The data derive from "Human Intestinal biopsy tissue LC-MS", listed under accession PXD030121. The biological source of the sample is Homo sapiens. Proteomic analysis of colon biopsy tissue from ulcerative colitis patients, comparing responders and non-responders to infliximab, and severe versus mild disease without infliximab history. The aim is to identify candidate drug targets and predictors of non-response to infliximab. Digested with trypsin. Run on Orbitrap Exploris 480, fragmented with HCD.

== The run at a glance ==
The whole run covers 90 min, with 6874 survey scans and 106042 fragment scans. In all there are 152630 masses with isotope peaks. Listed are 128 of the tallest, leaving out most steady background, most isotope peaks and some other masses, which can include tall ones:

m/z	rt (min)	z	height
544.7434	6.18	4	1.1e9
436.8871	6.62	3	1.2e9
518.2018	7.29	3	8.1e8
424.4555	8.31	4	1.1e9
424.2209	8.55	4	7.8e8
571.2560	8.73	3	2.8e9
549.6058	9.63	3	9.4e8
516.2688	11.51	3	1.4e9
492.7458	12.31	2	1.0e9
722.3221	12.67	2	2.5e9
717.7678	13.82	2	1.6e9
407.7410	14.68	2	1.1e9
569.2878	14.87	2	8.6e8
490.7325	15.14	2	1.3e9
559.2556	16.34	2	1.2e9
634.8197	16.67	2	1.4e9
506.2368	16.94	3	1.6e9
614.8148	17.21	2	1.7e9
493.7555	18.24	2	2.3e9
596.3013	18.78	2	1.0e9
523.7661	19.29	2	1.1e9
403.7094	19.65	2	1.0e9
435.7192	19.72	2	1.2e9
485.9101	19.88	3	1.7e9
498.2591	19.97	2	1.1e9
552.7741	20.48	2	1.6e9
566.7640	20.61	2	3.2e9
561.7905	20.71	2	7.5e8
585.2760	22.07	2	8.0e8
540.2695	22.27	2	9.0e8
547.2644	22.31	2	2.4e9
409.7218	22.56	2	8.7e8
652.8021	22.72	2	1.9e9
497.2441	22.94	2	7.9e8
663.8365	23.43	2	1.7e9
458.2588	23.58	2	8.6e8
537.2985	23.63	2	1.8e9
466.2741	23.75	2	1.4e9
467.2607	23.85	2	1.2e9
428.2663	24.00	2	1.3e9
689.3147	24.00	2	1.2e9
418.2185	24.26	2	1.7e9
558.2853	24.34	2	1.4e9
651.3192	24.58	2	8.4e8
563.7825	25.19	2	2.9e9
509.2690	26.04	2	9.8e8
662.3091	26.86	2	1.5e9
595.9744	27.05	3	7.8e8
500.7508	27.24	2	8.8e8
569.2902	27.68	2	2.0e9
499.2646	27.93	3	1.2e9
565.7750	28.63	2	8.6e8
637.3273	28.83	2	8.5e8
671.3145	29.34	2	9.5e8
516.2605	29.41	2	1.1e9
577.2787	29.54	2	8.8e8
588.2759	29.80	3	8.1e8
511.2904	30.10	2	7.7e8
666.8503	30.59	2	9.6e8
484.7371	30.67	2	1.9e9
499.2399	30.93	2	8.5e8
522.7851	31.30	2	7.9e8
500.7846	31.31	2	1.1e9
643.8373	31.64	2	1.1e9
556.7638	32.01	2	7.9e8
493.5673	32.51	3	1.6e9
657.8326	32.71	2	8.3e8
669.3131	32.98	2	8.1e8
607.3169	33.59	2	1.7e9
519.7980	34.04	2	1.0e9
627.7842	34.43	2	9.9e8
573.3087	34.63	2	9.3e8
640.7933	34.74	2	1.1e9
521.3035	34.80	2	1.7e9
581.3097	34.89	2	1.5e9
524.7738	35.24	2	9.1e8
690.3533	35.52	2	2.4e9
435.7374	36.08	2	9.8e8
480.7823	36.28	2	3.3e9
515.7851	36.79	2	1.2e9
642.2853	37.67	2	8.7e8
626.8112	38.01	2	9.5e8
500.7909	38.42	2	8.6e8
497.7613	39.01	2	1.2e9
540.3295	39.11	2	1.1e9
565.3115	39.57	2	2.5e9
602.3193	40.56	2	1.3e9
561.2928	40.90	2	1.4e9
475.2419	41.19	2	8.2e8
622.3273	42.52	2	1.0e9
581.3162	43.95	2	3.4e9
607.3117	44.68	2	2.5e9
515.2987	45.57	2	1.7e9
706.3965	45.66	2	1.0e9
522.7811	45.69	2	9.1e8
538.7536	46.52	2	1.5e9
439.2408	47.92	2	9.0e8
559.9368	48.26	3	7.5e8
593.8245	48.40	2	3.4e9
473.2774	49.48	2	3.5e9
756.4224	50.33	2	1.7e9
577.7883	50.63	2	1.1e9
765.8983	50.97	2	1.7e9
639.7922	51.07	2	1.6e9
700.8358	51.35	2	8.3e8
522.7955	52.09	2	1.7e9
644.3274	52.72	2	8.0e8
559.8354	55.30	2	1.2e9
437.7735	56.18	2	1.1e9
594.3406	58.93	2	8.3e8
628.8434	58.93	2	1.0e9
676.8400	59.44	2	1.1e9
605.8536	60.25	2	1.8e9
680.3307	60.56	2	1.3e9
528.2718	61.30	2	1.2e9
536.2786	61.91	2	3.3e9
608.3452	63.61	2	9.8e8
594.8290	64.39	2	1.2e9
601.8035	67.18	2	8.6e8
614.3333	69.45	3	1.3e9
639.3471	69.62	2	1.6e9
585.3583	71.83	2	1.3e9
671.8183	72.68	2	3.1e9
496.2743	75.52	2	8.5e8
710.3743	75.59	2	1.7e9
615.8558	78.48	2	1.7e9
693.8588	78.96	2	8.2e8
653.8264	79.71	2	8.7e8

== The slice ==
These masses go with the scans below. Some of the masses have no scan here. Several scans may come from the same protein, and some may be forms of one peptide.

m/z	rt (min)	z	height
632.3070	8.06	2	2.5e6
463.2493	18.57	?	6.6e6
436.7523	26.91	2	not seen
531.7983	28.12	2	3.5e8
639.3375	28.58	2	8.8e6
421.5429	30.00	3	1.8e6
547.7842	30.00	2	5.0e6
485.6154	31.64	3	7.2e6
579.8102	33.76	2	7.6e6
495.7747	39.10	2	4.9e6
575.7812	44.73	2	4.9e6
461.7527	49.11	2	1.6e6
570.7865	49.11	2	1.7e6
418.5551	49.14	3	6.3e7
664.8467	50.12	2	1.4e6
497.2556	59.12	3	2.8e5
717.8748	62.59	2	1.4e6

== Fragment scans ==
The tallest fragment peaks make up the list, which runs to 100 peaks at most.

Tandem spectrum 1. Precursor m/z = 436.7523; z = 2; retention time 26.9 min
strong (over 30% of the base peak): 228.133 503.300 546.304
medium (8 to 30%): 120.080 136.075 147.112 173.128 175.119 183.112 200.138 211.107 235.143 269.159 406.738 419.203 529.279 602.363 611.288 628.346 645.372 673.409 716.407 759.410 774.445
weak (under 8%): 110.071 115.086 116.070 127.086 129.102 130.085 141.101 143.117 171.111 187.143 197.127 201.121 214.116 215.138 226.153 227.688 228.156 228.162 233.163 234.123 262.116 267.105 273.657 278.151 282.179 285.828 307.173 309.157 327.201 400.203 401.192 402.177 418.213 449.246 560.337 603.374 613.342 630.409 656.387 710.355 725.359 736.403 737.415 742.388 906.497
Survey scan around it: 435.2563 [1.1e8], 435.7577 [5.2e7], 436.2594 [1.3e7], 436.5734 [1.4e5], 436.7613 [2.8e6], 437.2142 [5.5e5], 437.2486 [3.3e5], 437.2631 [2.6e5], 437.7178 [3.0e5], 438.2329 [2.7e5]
Interpreted peaks:
m/z 147.112: y1 +K
m/z 278.151: y2 +M
m/z 546.304: y4 +PK[+43.0058]
m/z 273.657: y4++
m/z 645.372: y5 +V
m/z 759.410: y6 +N
m/z 228.133: b2 +LN
m/z 327.201: b3 +V
m/z 129.102: y1-H2O
m/z 130.085: y1-NH3
m/z 529.279: y4-NH3
m/z 628.346: y5-NH3
m/z 742.388: y6-NH3
m/z 211.107: b2-NH3
m/z 200.138: a2
m/z 197.127: VP internal
m/z 214.116: NV internal
m/z 269.159: PK[+43.0058] internal
First choice: LNVPK[+43.0058]MK (prob. 0.90)
Protein: Neuroblast differentiation-associated protein AHNAK (AHNAK, Q09666)

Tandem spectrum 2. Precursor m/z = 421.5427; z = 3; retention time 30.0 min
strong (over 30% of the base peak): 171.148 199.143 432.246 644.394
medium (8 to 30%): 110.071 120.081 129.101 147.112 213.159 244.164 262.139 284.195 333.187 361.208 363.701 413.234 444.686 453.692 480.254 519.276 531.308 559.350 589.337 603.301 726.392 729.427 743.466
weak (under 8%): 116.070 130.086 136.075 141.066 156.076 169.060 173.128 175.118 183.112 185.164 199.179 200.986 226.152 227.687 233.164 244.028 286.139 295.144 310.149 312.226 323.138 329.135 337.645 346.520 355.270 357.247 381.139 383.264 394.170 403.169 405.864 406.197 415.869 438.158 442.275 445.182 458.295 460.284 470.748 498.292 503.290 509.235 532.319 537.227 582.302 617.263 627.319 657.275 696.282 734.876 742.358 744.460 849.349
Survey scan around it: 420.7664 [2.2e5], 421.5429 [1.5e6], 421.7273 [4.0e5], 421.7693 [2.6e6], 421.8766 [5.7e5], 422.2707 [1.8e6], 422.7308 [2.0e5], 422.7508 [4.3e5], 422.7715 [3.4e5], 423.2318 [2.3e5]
Interpreted peaks:
m/z 147.112: y1 +K
m/z 244.164: y2 +P
m/z 357.247: y3 +L
m/z 458.295: y4 +T
m/z 589.337: y5 +M
m/z 726.392: y6 +H
m/z 363.701: y6++
m/z 413.234: y7++ +V
m/z 470.748: y8++ +D
m/z 519.276: y9++ +P
m/z 346.520: y9+++
m/z 603.301: y11++ +E[-18.0106]G
m/z 169.060: b2 +GE[-18.0106]
m/z 323.138: b4 +GP
m/z 438.158: b5 +D
m/z 537.227: b6 +V
m/z 337.645: b7++ +H
m/z 403.169: b8++ +M
m/z 453.692: b9++ +T
m/z 129.101: y1-H2O
m/z 130.086: y1-NH3
m/z 226.152: y2-H2O
m/z 444.686: b9-H2O++
m/z 141.066: a2
m/z 509.235: a6
m/z 415.869: prec-NH3+++
m/z 381.139: E[-18.0106]GPD internal
m/z 110.071: immonium H
First choice: GE[-18.0106]GPDVHMTLPK (prob. 0.90)
Protein: Neuroblast differentiation-associated protein AHNAK (AHNAK, Q09666)

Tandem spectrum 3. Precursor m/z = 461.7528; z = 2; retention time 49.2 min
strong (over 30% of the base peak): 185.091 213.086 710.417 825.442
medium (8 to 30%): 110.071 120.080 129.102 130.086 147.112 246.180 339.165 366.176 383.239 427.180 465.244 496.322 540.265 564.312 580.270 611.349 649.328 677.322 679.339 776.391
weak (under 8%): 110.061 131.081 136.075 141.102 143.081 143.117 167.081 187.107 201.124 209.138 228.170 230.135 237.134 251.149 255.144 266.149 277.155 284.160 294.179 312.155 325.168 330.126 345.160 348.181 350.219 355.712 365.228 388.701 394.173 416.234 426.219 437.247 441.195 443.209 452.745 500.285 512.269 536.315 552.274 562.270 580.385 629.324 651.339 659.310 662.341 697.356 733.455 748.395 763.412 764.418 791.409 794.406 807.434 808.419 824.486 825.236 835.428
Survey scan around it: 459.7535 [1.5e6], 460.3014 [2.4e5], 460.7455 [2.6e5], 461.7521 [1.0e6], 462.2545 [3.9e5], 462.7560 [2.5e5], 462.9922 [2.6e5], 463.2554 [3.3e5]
Interpreted peaks:
m/z 147.112: y1 +K
m/z 246.180: y2 +V
m/z 383.239: y3 +H
m/z 496.322: y4 +L
m/z 611.349: y5 +D
m/z 710.417: y6 +V
m/z 355.712: y6++
m/z 825.442: y7 +D
m/z 213.086: b2 +PD
m/z 312.155: b3 +V
m/z 427.180: b4 +D
m/z 540.265: b5 +L
m/z 677.322: b6 +H
m/z 339.165: b6++
m/z 776.391: b7 +V
m/z 388.701: b7++
m/z 129.102: y1-H2O
m/z 130.086: y1-NH3
m/z 228.170: y2-H2O
m/z 365.228: y3-H2O
m/z 807.434: y7-H2O
m/z 808.419: y7-NH3
m/z 659.310: b6-H2O
m/z 185.091: a2
m/z 284.160: a3
m/z 512.269: a5
m/z 649.328: a6
m/z 748.395: a7
m/z 452.745: prec-H2O++
m/z 209.138: HV-CO internal
m/z 237.134: HV internal
m/z 251.149: LH internal
m/z 330.126: DVD internal
m/z 350.219: LHV internal
m/z 366.176: DLH internal
m/z 443.209: DVDL internal
m/z 465.244: VDLH internal
m/z 110.071: immonium H
First choice: PDVDLHVK (prob. 0.99)
Protein: Neuroblast differentiation-associated protein AHNAK (AHNAK, Q09666)

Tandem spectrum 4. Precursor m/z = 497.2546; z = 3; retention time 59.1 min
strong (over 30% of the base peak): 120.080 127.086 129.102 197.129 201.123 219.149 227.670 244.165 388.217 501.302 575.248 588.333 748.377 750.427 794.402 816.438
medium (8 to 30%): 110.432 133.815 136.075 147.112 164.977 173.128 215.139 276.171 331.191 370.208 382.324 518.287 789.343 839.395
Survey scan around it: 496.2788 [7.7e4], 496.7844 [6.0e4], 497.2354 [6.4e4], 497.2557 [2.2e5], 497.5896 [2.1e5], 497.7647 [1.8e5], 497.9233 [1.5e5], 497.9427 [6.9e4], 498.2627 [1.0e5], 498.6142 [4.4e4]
Interpreted peaks:
m/z 147.112: y1 +K
m/z 244.165: y2 +P
m/z 388.217: y4 +GS
m/z 501.302: y5 +L
m/z 588.333: y6 +S
m/z 816.438: y8 +DL
m/z 201.123: b2 +IS
m/z 575.248: b5 +MQD
m/z 789.343: b7 +VD
m/z 129.102: y1-H2O
m/z 370.208: y4-H2O
m/z 173.128: a2
First choice: ISMQDVDLSLGSPK (prob. 0.99)
Protein: Neuroblast differentiation-associated protein AHNAK (AHNAK, Q09666)

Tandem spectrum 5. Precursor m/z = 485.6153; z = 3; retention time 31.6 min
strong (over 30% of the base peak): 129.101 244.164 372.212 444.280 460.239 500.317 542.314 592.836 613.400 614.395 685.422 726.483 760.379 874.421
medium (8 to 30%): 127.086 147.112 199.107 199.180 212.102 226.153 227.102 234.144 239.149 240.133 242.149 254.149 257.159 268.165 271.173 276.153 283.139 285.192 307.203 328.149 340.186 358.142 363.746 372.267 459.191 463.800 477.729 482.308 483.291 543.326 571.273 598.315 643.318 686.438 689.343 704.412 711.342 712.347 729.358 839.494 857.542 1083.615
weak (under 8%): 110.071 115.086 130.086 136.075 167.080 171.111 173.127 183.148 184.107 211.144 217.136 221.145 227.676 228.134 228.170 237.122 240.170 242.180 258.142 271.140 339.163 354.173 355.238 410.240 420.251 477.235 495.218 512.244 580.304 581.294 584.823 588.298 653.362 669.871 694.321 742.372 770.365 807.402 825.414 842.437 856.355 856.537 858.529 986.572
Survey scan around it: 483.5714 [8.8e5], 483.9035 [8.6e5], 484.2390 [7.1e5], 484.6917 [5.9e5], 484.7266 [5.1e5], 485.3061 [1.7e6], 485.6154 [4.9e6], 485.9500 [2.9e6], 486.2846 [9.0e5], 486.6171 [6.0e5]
Interpreted peaks:
m/z 147.112: y1 +K
m/z 244.164: y2 +P
m/z 500.317: y4 +QK
m/z 613.400: y5 +I
m/z 307.203: y5++
m/z 726.483: y6 +I
m/z 363.746: y6++
m/z 986.572: y8 +EM
m/z 1083.615: y9 +P
m/z 542.314: y9++
m/z 592.836: y10++ +T
m/z 271.173: b2 +[+43.0058]-VK
m/z 598.315: b5 +TPE
m/z 729.358: b6 +M
m/z 842.437: b7 +I
m/z 129.101: y1-H2O
m/z 130.086: y1-NH3
m/z 226.153: y2-H2O
m/z 355.238: y3-NH3
m/z 482.308: y4-H2O
m/z 483.291: y4-NH3
m/z 242.149: y4-NH3++
m/z 254.149: b2-NH3
m/z 127.086: b2-H2O++
m/z 580.304: b5-H2O
m/z 581.294: b5-NH3
m/z 711.342: b6-H2O
m/z 825.414: b7-NH3
m/z 115.086: a1
m/z 171.111: TP-CO internal
m/z 199.107: TP internal
m/z 227.102: PE internal
m/z 257.159: QK internal
m/z 328.149: TPE internal
m/z 358.142: PEM internal
m/z 459.191: TPEM internal
First choice: [+43.0058]-VKTPEMIIQKPK (prob. 0.70); VK[+43.0058]TPEMIIQKPK (prob. 0.05); something else (prob. 0.25)
Protein: Neuroblast differentiation-associated protein AHNAK (AHNAK, Q09666), if the peptide is right

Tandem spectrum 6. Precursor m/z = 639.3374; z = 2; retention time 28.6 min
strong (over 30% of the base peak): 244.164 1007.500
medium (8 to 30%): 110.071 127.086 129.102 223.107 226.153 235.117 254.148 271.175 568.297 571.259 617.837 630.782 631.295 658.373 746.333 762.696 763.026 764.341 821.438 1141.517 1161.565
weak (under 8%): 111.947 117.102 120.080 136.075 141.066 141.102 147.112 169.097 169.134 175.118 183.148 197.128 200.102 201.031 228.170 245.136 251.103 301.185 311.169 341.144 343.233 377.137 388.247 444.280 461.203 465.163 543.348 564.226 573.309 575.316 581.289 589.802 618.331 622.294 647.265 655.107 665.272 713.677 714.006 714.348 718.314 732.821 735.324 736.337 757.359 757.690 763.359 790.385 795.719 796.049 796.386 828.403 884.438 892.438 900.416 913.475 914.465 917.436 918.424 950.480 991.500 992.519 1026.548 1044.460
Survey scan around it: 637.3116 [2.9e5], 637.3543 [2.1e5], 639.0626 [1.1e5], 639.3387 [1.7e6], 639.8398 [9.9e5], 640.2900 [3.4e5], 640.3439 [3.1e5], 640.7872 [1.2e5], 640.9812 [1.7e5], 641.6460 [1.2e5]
Interpreted peaks:
m/z 147.112: y1 +K
m/z 244.164: y2 +P
m/z 343.233: y3 +V
m/z 444.280: y4 +T
m/z 543.348: y5 +V
m/z 658.373: y6 +D
m/z 821.438: y7 +Y
m/z 950.480: y8 +E
m/z 1007.500: y9 +G
m/z 589.802: y10++ +K[+43.0058]
m/z 271.175: b2 +VK[+43.0058]
m/z 735.324: b6
m/z 129.102: y1-H2O
m/z 226.153: y2-H2O
m/z 1161.565: y10-NH3
m/z 581.289: y10-NH3++
m/z 254.148: b2-NH3
m/z 311.169: b3-NH3
m/z 917.436: b8-H2O
m/z 918.424: b8-NH3
m/z 169.134: VP-CO internal
m/z 197.128: VP internal
m/z 465.163: GEYD internal
m/z 136.075: immonium Y
First choice: VK[+43.0058]GEYDVTVPK (prob. 0.85); something else (prob. 0.15)
Protein: Neuroblast differentiation-associated protein AHNAK (AHNAK, Q09666)

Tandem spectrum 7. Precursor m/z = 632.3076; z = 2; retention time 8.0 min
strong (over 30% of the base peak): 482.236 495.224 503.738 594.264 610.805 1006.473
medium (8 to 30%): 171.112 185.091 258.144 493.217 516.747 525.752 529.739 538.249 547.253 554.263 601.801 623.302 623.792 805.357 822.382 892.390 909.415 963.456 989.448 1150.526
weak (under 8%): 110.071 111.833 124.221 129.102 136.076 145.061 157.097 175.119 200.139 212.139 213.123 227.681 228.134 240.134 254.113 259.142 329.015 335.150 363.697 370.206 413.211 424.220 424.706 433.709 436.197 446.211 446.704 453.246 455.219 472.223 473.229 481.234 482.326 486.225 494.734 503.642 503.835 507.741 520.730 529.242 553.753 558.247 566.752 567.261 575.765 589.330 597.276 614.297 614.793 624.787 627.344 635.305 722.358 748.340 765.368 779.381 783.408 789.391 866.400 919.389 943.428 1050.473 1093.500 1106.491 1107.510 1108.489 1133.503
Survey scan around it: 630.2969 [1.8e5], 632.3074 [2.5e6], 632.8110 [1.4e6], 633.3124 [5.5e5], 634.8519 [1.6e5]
Interpreted peaks:
m/z 175.119: y1 +R
m/z 335.150: y2 +C[+57.0215]
m/z 436.197: y3 +T
m/z 493.217: y4 +G
m/z 594.264: y5 +T
m/z 765.368: y6 +K[+43.0058]
m/z 822.382: y7 +G
m/z 909.415: y8 +S
m/z 455.219: y8++
m/z 1006.473: y9 +P
m/z 503.738: y9++
m/z 1093.500: y10 +S
m/z 547.253: y10++
m/z 1150.526: y11 +G
m/z 575.765: y11++
m/z 171.112: b2 +LG
m/z 258.144: b3 +S
m/z 748.340: y6-NH3
m/z 805.357: y7-NH3
m/z 892.390: y8-NH3
m/z 446.211: y8-H2O++
m/z 446.704: y8-NH3++
m/z 989.448: y9-NH3
m/z 494.734: y9-H2O++
m/z 495.224: y9-NH3++
m/z 538.249: y10-H2O++
m/z 1133.503: y11-NH3
m/z 566.752: y11-H2O++
m/z 567.261: y11-NH3++
m/z 240.134: b3-H2O
m/z 424.220: b5-H2O
m/z 481.234: b6-H2O
m/z 623.302: prec-H2O++
m/z 623.792: prec-NH3++
m/z 145.061: GS internal
m/z 157.097: SP-CO internal
m/z 185.091: SP internal
m/z 413.211: PSGK[+43.0058] internal
First choice: LGSPSGK[+43.0058]TGTC[+57.0215]R (prob. 0.90)
Protein: Neuroblast differentiation-associated protein AHNAK (AHNAK, Q09666)

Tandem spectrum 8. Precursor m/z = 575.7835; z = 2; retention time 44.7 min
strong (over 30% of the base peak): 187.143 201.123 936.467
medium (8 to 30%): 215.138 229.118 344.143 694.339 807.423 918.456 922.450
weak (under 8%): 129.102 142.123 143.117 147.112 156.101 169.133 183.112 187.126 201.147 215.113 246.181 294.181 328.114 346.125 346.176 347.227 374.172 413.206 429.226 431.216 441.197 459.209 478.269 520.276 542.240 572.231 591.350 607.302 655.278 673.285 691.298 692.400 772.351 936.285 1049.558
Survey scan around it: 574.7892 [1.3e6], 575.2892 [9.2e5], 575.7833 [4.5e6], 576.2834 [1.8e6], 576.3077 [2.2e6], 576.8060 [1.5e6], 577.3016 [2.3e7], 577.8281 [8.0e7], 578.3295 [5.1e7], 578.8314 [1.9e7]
Interpreted peaks:
m/z 147.112: y1 +K
m/z 294.181: y2 +F
m/z 520.276: y4 +PE
m/z 607.302: y5 +S
m/z 694.339: y6 +S
m/z 807.423: y7 +I
m/z 922.450: y8 +D
m/z 229.118: b2 +DI
m/z 344.143: b3 +D
m/z 129.102: y1-H2O
m/z 201.123: a2
m/z 374.172: PEF internal
First choice: DIDISSPEFK (prob. 0.99)
Protein: Neuroblast differentiation-associated protein AHNAK (AHNAK, Q09666)
Probably mixed in: TIEDTLMTVK, charge 2, m/z 575.80; its peaks: b2 215.138, y2 246.181, y3 347.227, b4 459.209, y4 478.269, y5 591.350, y6 692.400, y8 936.467, y9 1049.558

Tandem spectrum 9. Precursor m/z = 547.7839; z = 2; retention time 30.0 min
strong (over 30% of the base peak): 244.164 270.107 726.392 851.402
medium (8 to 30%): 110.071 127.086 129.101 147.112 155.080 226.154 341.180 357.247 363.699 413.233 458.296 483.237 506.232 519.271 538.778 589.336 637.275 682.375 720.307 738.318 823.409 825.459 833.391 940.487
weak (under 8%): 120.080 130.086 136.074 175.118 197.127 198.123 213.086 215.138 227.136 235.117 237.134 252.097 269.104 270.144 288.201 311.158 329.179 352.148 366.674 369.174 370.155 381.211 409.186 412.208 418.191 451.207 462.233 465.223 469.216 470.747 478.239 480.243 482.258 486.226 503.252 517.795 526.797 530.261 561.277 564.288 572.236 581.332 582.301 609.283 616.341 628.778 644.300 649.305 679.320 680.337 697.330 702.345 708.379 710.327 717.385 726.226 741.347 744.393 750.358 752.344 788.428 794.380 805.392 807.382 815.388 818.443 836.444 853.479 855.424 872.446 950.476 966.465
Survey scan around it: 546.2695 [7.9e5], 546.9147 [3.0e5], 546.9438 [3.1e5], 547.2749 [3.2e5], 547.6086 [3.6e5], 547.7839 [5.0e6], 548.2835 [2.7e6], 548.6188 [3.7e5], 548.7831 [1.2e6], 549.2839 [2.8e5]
Relative to scan 2, the neutral mass is about 168.05 Da lighter. The two peak together, so the shorter may have broken off the longer in the ion source. The peaks in common include scan 2's y3, y4, y5, y6, y6++, y7++, y8++ and y9++. Moved by the same mass: that scan's b4 to 155.080 (b2 here), b5 to 270.107 (b3 here), b6 to 369.174 (b4 here).
Interpreted peaks:
m/z 147.112: y1 +K
m/z 244.164: y2 +P
m/z 357.247: y3 +L
m/z 458.296: y4 +T
m/z 589.336: y5 +M
m/z 726.392: y6 +H
m/z 363.699: y6++
m/z 825.459: y7 +V
m/z 413.233: y7++
m/z 940.487: y8 +D
m/z 470.747: y8++
m/z 519.271: y9++ +P
m/z 155.080: b2 +GP
m/z 270.107: b3 +D
m/z 369.174: b4 +V
m/z 506.232: b5 +H
m/z 637.275: b6 +M
m/z 738.318: b7 +T
m/z 851.402: b8 +L
m/z 129.101: y1-H2O
m/z 130.086: y1-NH3
m/z 226.154: y2-H2O
m/z 227.136: y2-NH3
m/z 708.379: y6-H2O
m/z 462.233: y8-NH3++
m/z 252.097: b3-H2O
m/z 720.307: b7-H2O
m/z 833.391: b8-H2O
m/z 127.086: a2
m/z 341.180: a4
m/z 478.239: a5
m/z 710.327: a7
m/z 823.409: a8
m/z 538.778: prec-H2O++
m/z 197.127: TL-H2O internal
m/z 213.086: PD internal
m/z 215.138: TL internal
m/z 237.134: VH internal
m/z 269.104: HM internal
m/z 370.155: HMT internal
m/z 469.216: VHMT internal
m/z 483.237: HMTL internal
m/z 110.071: immonium H
First choice: GPDVHMTLPK (prob. 0.99)
Protein: Neuroblast differentiation-associated protein AHNAK (AHNAK, Q09666)

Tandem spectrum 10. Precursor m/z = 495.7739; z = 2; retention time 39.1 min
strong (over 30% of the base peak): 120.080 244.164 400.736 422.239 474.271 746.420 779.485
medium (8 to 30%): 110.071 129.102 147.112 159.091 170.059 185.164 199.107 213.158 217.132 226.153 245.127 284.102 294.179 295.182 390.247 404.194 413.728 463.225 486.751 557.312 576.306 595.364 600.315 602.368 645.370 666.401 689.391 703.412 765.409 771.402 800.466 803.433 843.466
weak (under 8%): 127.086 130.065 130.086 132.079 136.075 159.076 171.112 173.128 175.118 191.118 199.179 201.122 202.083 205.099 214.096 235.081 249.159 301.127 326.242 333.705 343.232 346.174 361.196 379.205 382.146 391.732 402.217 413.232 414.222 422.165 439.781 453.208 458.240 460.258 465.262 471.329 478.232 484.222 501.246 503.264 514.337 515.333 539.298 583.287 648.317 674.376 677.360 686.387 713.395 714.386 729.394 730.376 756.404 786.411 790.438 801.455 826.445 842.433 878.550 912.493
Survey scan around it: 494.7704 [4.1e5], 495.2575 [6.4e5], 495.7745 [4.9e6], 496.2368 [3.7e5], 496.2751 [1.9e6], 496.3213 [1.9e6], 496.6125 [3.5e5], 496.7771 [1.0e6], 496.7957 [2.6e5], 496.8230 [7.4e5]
Interpreted peaks:
m/z 147.112: y1 +K
m/z 244.164: y2 +P
m/z 343.232: y3 +V
m/z 514.337: y4 +K[+43.0058]
m/z 645.370: y5 +M
m/z 746.420: y6 +T
m/z 843.466: y7 +P
m/z 422.239: y7++
m/z 245.127: b2 +FP
m/z 346.174: b3 +T
m/z 648.317: b5 +MK[+43.0058]
m/z 129.102: y1-H2O
m/z 130.086: y1-NH3
m/z 226.153: y2-H2O
m/z 249.159: y4-NH3++
m/z 729.394: y6-NH3
m/z 826.445: y7-NH3
m/z 413.232: y7-H2O++
m/z 413.728: y7-NH3++
m/z 217.132: a2
m/z 402.217: MK[+43.0058]V internal
m/z 404.194: TMK[+43.0058] internal
m/z 501.246: PTMK[+43.0058] internal
m/z 503.264: TMK[+43.0058]V internal
m/z 600.315: PTMK[+43.0058]V internal
m/z 120.080: immonium F
First choice: FPTMK[+43.0058]VPK (prob. 0.90)
Protein: Neuroblast differentiation-associated protein AHNAK (AHNAK, Q09666)

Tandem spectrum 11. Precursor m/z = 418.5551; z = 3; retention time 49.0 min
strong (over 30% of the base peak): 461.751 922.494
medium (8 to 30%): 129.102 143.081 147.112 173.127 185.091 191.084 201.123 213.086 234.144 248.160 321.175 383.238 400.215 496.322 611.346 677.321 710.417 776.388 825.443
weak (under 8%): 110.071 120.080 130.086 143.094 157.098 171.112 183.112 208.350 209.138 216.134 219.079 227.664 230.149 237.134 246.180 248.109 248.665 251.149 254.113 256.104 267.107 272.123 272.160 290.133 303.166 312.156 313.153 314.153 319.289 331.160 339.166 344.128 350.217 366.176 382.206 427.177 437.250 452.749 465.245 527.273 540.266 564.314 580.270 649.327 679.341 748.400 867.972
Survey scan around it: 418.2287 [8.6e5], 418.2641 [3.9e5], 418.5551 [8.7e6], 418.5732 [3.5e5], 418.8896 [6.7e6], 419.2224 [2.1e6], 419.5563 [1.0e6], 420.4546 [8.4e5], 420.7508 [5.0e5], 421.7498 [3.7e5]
Against scan 3, the neutral mass is about 331.15 Da heavier. Shared peaks include that scan's y1, y2, y3, y4, y5, y6 and y7.
Interpreted peaks:
m/z 147.112: y1 +K
m/z 246.180: y2 +V
m/z 383.238: y3 +H
m/z 496.322: y4 +L
m/z 248.665: y4++
m/z 611.346: y5 +D
m/z 710.417: y6 +V
m/z 825.443: y7 +D
m/z 922.494: y8 +P
m/z 461.751: y8++
m/z 527.273: y9++ +M
m/z 201.123: b2 +IS
m/z 129.102: y1-H2O
m/z 130.086: y1-NH3
m/z 452.749: y8-H2O++
m/z 183.112: b2-H2O
m/z 314.153: b3-H2O
m/z 173.127: a2
m/z 185.091: PD-CO internal
m/z 191.084: SM-CO internal
m/z 209.138: HV-CO internal
m/z 213.086: PD internal
m/z 219.079: SM internal
m/z 237.134: HV internal
m/z 251.149: LH internal
m/z 312.156: PDV internal
m/z 344.128: MPD internal
m/z 350.217: LHV internal
m/z 366.176: DLH internal
m/z 427.177: PDVD internal
m/z 465.245: VDLH internal
m/z 540.266: PDVDL internal
m/z 677.321: PDVDLH internal
m/z 110.071: immonium H
First choice: ISMPDVDLHVK (prob. 0.99)
Protein: Neuroblast differentiation-associated protein AHNAK (AHNAK, Q09666)

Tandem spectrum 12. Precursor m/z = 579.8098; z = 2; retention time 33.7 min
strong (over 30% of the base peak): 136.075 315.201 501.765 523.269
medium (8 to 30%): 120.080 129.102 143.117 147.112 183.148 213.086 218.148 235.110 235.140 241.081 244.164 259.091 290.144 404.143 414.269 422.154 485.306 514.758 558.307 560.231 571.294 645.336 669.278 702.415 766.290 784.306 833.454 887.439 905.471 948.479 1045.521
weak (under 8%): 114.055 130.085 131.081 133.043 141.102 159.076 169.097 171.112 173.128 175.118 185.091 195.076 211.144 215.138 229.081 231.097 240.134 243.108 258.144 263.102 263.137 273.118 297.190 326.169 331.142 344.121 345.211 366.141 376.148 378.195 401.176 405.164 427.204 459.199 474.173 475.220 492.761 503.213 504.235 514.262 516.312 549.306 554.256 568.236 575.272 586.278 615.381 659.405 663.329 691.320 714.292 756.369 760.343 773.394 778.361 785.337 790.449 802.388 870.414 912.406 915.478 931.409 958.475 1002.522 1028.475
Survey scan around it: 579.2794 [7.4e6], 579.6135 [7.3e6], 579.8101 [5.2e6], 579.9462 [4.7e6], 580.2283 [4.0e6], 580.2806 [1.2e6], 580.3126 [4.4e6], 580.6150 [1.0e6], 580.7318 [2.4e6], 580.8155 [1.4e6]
Interpreted peaks:
m/z 147.112: y1 +K
m/z 244.164: y2 +P
m/z 345.211: y3 +T
m/z 516.312: y4 +K[+43.0058]
m/z 615.381: y5 +V
m/z 702.415: y6 +S
m/z 833.454: y7 +M
m/z 948.479: y8 +D
m/z 1045.521: y9 +P
m/z 523.269: y9++
m/z 211.144: b2 +LP
m/z 326.169: b3 +D
m/z 129.102: y1-H2O
m/z 130.085: y1-NH3
m/z 514.262: y9-H2O++
m/z 514.758: y9-NH3++
m/z 183.148: a2
m/z 571.294: prec-NH3++
First choice: LPDMSVK[+43.0058]TPK (prob. 0.90)
Protein: Neuroblast differentiation-associated protein AHNAK (AHNAK, Q09666)

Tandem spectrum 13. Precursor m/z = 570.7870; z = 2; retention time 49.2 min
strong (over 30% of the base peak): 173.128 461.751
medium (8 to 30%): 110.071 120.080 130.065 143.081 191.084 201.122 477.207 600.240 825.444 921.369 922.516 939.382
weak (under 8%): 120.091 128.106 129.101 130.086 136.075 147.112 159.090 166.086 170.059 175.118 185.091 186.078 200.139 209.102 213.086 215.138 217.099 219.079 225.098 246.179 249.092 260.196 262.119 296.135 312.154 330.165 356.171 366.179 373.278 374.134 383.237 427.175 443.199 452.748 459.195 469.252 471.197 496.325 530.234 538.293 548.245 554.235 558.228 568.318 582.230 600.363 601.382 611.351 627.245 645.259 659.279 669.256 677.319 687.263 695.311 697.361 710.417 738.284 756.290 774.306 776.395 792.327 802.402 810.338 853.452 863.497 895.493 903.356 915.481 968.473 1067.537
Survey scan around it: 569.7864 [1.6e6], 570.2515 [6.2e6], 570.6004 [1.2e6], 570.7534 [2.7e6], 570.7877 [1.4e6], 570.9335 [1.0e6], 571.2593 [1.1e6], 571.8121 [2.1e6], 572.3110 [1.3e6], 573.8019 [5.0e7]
Against scan 11, the neutral mass is about 113.08 Da lighter. Shared peaks include that scan's y1, y2, y3, y4, y5, y6, y7 and y8++.
Interpreted peaks:
m/z 147.112: y1 +K
m/z 246.179: y2 +V
m/z 383.237: y3 +H
m/z 496.325: y4 +L
m/z 611.351: y5 +D
m/z 710.417: y6 +V
m/z 825.444: y7 +D
m/z 461.751: y8++ +P
m/z 219.079: b2 +SM
m/z 530.234: b5 +PDV
m/z 645.259: b6 +D
m/z 129.101: y1-H2O
m/z 130.086: y1-NH3
m/z 452.748: y8-H2O++
m/z 627.245: b6-H2O
m/z 191.084: a2
m/z 312.154: PDV internal
m/z 366.179: DLH internal
m/z 677.319: PDVDLH internal
m/z 110.071: immonium H
First choice: SMPDVDLHVK (prob. 0.99)
Protein: Neuroblast differentiation-associated protein AHNAK (AHNAK, Q09666)

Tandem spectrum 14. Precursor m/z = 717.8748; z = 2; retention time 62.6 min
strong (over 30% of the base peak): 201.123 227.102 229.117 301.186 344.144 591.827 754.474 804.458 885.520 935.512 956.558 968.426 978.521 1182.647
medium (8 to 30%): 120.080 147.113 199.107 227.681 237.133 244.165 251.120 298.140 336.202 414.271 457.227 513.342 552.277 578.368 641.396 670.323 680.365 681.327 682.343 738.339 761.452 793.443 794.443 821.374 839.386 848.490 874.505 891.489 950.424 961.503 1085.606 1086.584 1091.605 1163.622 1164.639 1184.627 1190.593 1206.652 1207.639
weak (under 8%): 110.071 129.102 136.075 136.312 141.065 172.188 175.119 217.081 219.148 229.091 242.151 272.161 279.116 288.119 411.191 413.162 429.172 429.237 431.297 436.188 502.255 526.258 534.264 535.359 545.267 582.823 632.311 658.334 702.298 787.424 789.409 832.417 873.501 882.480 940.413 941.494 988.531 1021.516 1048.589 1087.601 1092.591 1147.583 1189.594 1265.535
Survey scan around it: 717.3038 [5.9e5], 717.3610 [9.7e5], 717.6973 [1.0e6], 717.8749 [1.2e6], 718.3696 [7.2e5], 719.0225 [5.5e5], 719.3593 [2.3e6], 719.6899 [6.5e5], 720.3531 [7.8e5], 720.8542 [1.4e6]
Relative to scan 8, the neutral mass is about 284.18 Da heavier. Shared peaks include scan 8's b2, b3 and y1. Moved by the same mass: scan 8's y2 to 578.368 (y4 here), y4 to 804.458 (y6 here), y5 to 891.489 (y7 here), y6 to 978.521 (y8 here), y7 to 1091.605 (y9 here).
Interpreted peaks:
m/z 147.113: y1 +K
m/z 431.297: y3 +K[+43.0058]I
m/z 578.368: y4 +F
m/z 804.458: y6 +PE
m/z 891.489: y7 +S
m/z 978.521: y8 +S
m/z 1091.605: y9 +I
m/z 229.117: b2 +DI
m/z 344.144: b3 +D
m/z 457.227: b4 +I
m/z 129.102: y1-H2O
m/z 414.271: y3-NH3
m/z 961.503: y8-NH3
m/z 201.123: a2
m/z 545.267: PEFK[+43.0058] internal
m/z 120.080: immonium F
First choice: DIDISSPEFK[+43.0058]IK (prob. 0.90)
Protein: Neuroblast differentiation-associated protein AHNAK (AHNAK, Q09666)

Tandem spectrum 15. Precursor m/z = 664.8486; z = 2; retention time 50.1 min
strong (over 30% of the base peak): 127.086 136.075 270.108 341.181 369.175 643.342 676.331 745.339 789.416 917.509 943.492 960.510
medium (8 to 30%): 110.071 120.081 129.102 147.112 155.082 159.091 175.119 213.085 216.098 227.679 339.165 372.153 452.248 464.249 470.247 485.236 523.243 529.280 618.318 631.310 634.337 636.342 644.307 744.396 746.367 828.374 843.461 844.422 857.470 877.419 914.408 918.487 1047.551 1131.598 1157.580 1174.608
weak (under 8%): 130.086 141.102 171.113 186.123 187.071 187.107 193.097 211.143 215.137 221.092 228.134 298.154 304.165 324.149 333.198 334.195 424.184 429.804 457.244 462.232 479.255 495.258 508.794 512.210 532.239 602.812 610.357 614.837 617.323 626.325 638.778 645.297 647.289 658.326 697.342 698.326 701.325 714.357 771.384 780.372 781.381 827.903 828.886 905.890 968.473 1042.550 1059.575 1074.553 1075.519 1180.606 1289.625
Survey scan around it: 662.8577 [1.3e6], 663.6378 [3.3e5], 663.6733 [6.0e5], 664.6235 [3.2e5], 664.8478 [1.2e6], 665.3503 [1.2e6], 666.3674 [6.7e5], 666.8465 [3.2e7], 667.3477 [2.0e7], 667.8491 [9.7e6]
Interpreted peaks:
m/z 147.112: y1 +K
m/z 464.249: y4 +MSV
m/z 676.331: y6 +PD
m/z 789.416: y7 +L
m/z 960.510: y8 +K[+43.0058]
m/z 1059.575: y9 +V
m/z 1174.608: y10 +D
m/z 636.342: y11++ +P
m/z 155.082: b2 +GP
m/z 270.108: b3 +D
m/z 369.175: b4 +V
m/z 129.102: y1-H2O
m/z 130.086: y1-NH3
m/z 658.326: y6-H2O
m/z 943.492: y8-NH3
m/z 1042.550: y9-NH3
m/z 1157.580: y10-NH3
m/z 523.243: b5-NH3
m/z 127.086: a2
m/z 341.181: a4
First choice: GPDVK[+43.0058]LPDMSVK (prob. 0.90)
Protein: Neuroblast differentiation-associated protein AHNAK (AHNAK, Q09666)

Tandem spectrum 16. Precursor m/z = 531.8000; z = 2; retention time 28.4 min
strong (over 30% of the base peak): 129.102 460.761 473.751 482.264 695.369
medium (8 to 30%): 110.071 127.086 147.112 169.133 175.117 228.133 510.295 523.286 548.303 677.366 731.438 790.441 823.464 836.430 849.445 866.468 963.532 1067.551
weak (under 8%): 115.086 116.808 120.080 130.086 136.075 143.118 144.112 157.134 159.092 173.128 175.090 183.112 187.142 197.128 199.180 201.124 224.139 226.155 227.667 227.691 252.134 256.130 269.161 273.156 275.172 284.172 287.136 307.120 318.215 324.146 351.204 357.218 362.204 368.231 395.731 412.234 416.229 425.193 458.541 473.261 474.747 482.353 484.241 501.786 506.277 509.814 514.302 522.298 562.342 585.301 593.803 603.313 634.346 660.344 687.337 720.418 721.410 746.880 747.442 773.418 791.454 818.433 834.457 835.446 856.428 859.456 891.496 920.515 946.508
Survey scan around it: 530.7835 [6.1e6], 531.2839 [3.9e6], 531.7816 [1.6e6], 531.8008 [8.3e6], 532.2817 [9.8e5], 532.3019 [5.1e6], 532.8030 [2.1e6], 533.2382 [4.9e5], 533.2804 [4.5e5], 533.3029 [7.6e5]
Interpreted peaks:
m/z 147.112: y1 +K
m/z 275.172: y3 +GA
m/z 362.204: y4 +S
m/z 548.303: y6 +SV
m/z 695.369: y7 +F
m/z 866.468: y8 +K[+43.0058]
m/z 963.532: y9 +P
m/z 482.264: y9++
m/z 197.128: b2 +VP
m/z 368.231: b3 +K[+43.0058]
m/z 351.204: b6++ +FSV
m/z 129.102: y1-H2O
m/z 130.086: y1-NH3
m/z 201.124: y2-NH3
m/z 677.366: y7-H2O
m/z 849.445: y8-NH3
m/z 946.508: y9-NH3
m/z 473.261: y9-H2O++
m/z 473.751: y9-NH3++
m/z 585.301: b5-NH3
m/z 169.133: a2
m/z 523.286: prec-NH3++
m/z 269.161: PK[+43.0058] internal
m/z 416.229: PK[+43.0058]F internal
m/z 120.080: immonium F
First choice: VPK[+43.0058]FSVSGAK (prob. 0.90)
Protein: Neuroblast differentiation-associated protein AHNAK (AHNAK, Q09666)

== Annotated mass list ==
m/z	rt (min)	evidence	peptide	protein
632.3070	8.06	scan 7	LGSPSGK[+43.0058]TGTC[+57.0215]R	AHNAK
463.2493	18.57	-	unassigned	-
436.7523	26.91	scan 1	LNVPK[+43.0058]MK	AHNAK
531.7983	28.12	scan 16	VPK[+43.0058]FSVSGAK	AHNAK
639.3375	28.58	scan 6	VK[+43.0058]GEYDVTVPK	AHNAK
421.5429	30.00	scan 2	GE[-18.0106]GPDVHMTLPK	AHNAK
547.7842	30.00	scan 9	GPDVHMTLPK	AHNAK
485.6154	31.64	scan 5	[+43.0058]-VKTPEMIIQKPK (uncertain)	AHNAK, if the peptide is right
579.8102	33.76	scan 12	LPDMSVK[+43.0058]TPK	AHNAK
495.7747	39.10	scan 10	FPTMK[+43.0058]VPK	AHNAK
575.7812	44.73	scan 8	DIDISSPEFK	AHNAK
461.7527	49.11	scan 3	PDVDLHVK	AHNAK
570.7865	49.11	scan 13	SMPDVDLHVK	AHNAK
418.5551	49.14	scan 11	ISMPDVDLHVK	AHNAK
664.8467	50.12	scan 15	GPDVK[+43.0058]LPDMSVK	AHNAK
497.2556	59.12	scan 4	ISMQDVDLSLGSPK	AHNAK
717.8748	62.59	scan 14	DIDISSPEFK[+43.0058]IK	AHNAK

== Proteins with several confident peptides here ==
- Scans 1, 2, 3, 4, 6, 7, 8, 9, 10, 11, 12, 13, 14, 15 and 16: 15 peptides of Neuroblast differentiation-associated protein AHNAK (AHNAK, Q09666). These scans cover residues 172-183, 306-313, 429-445, 500-513, 557-568, 643-654, 682-707 and 711-721 of its 5890 residues. Scan 5 may belong here too.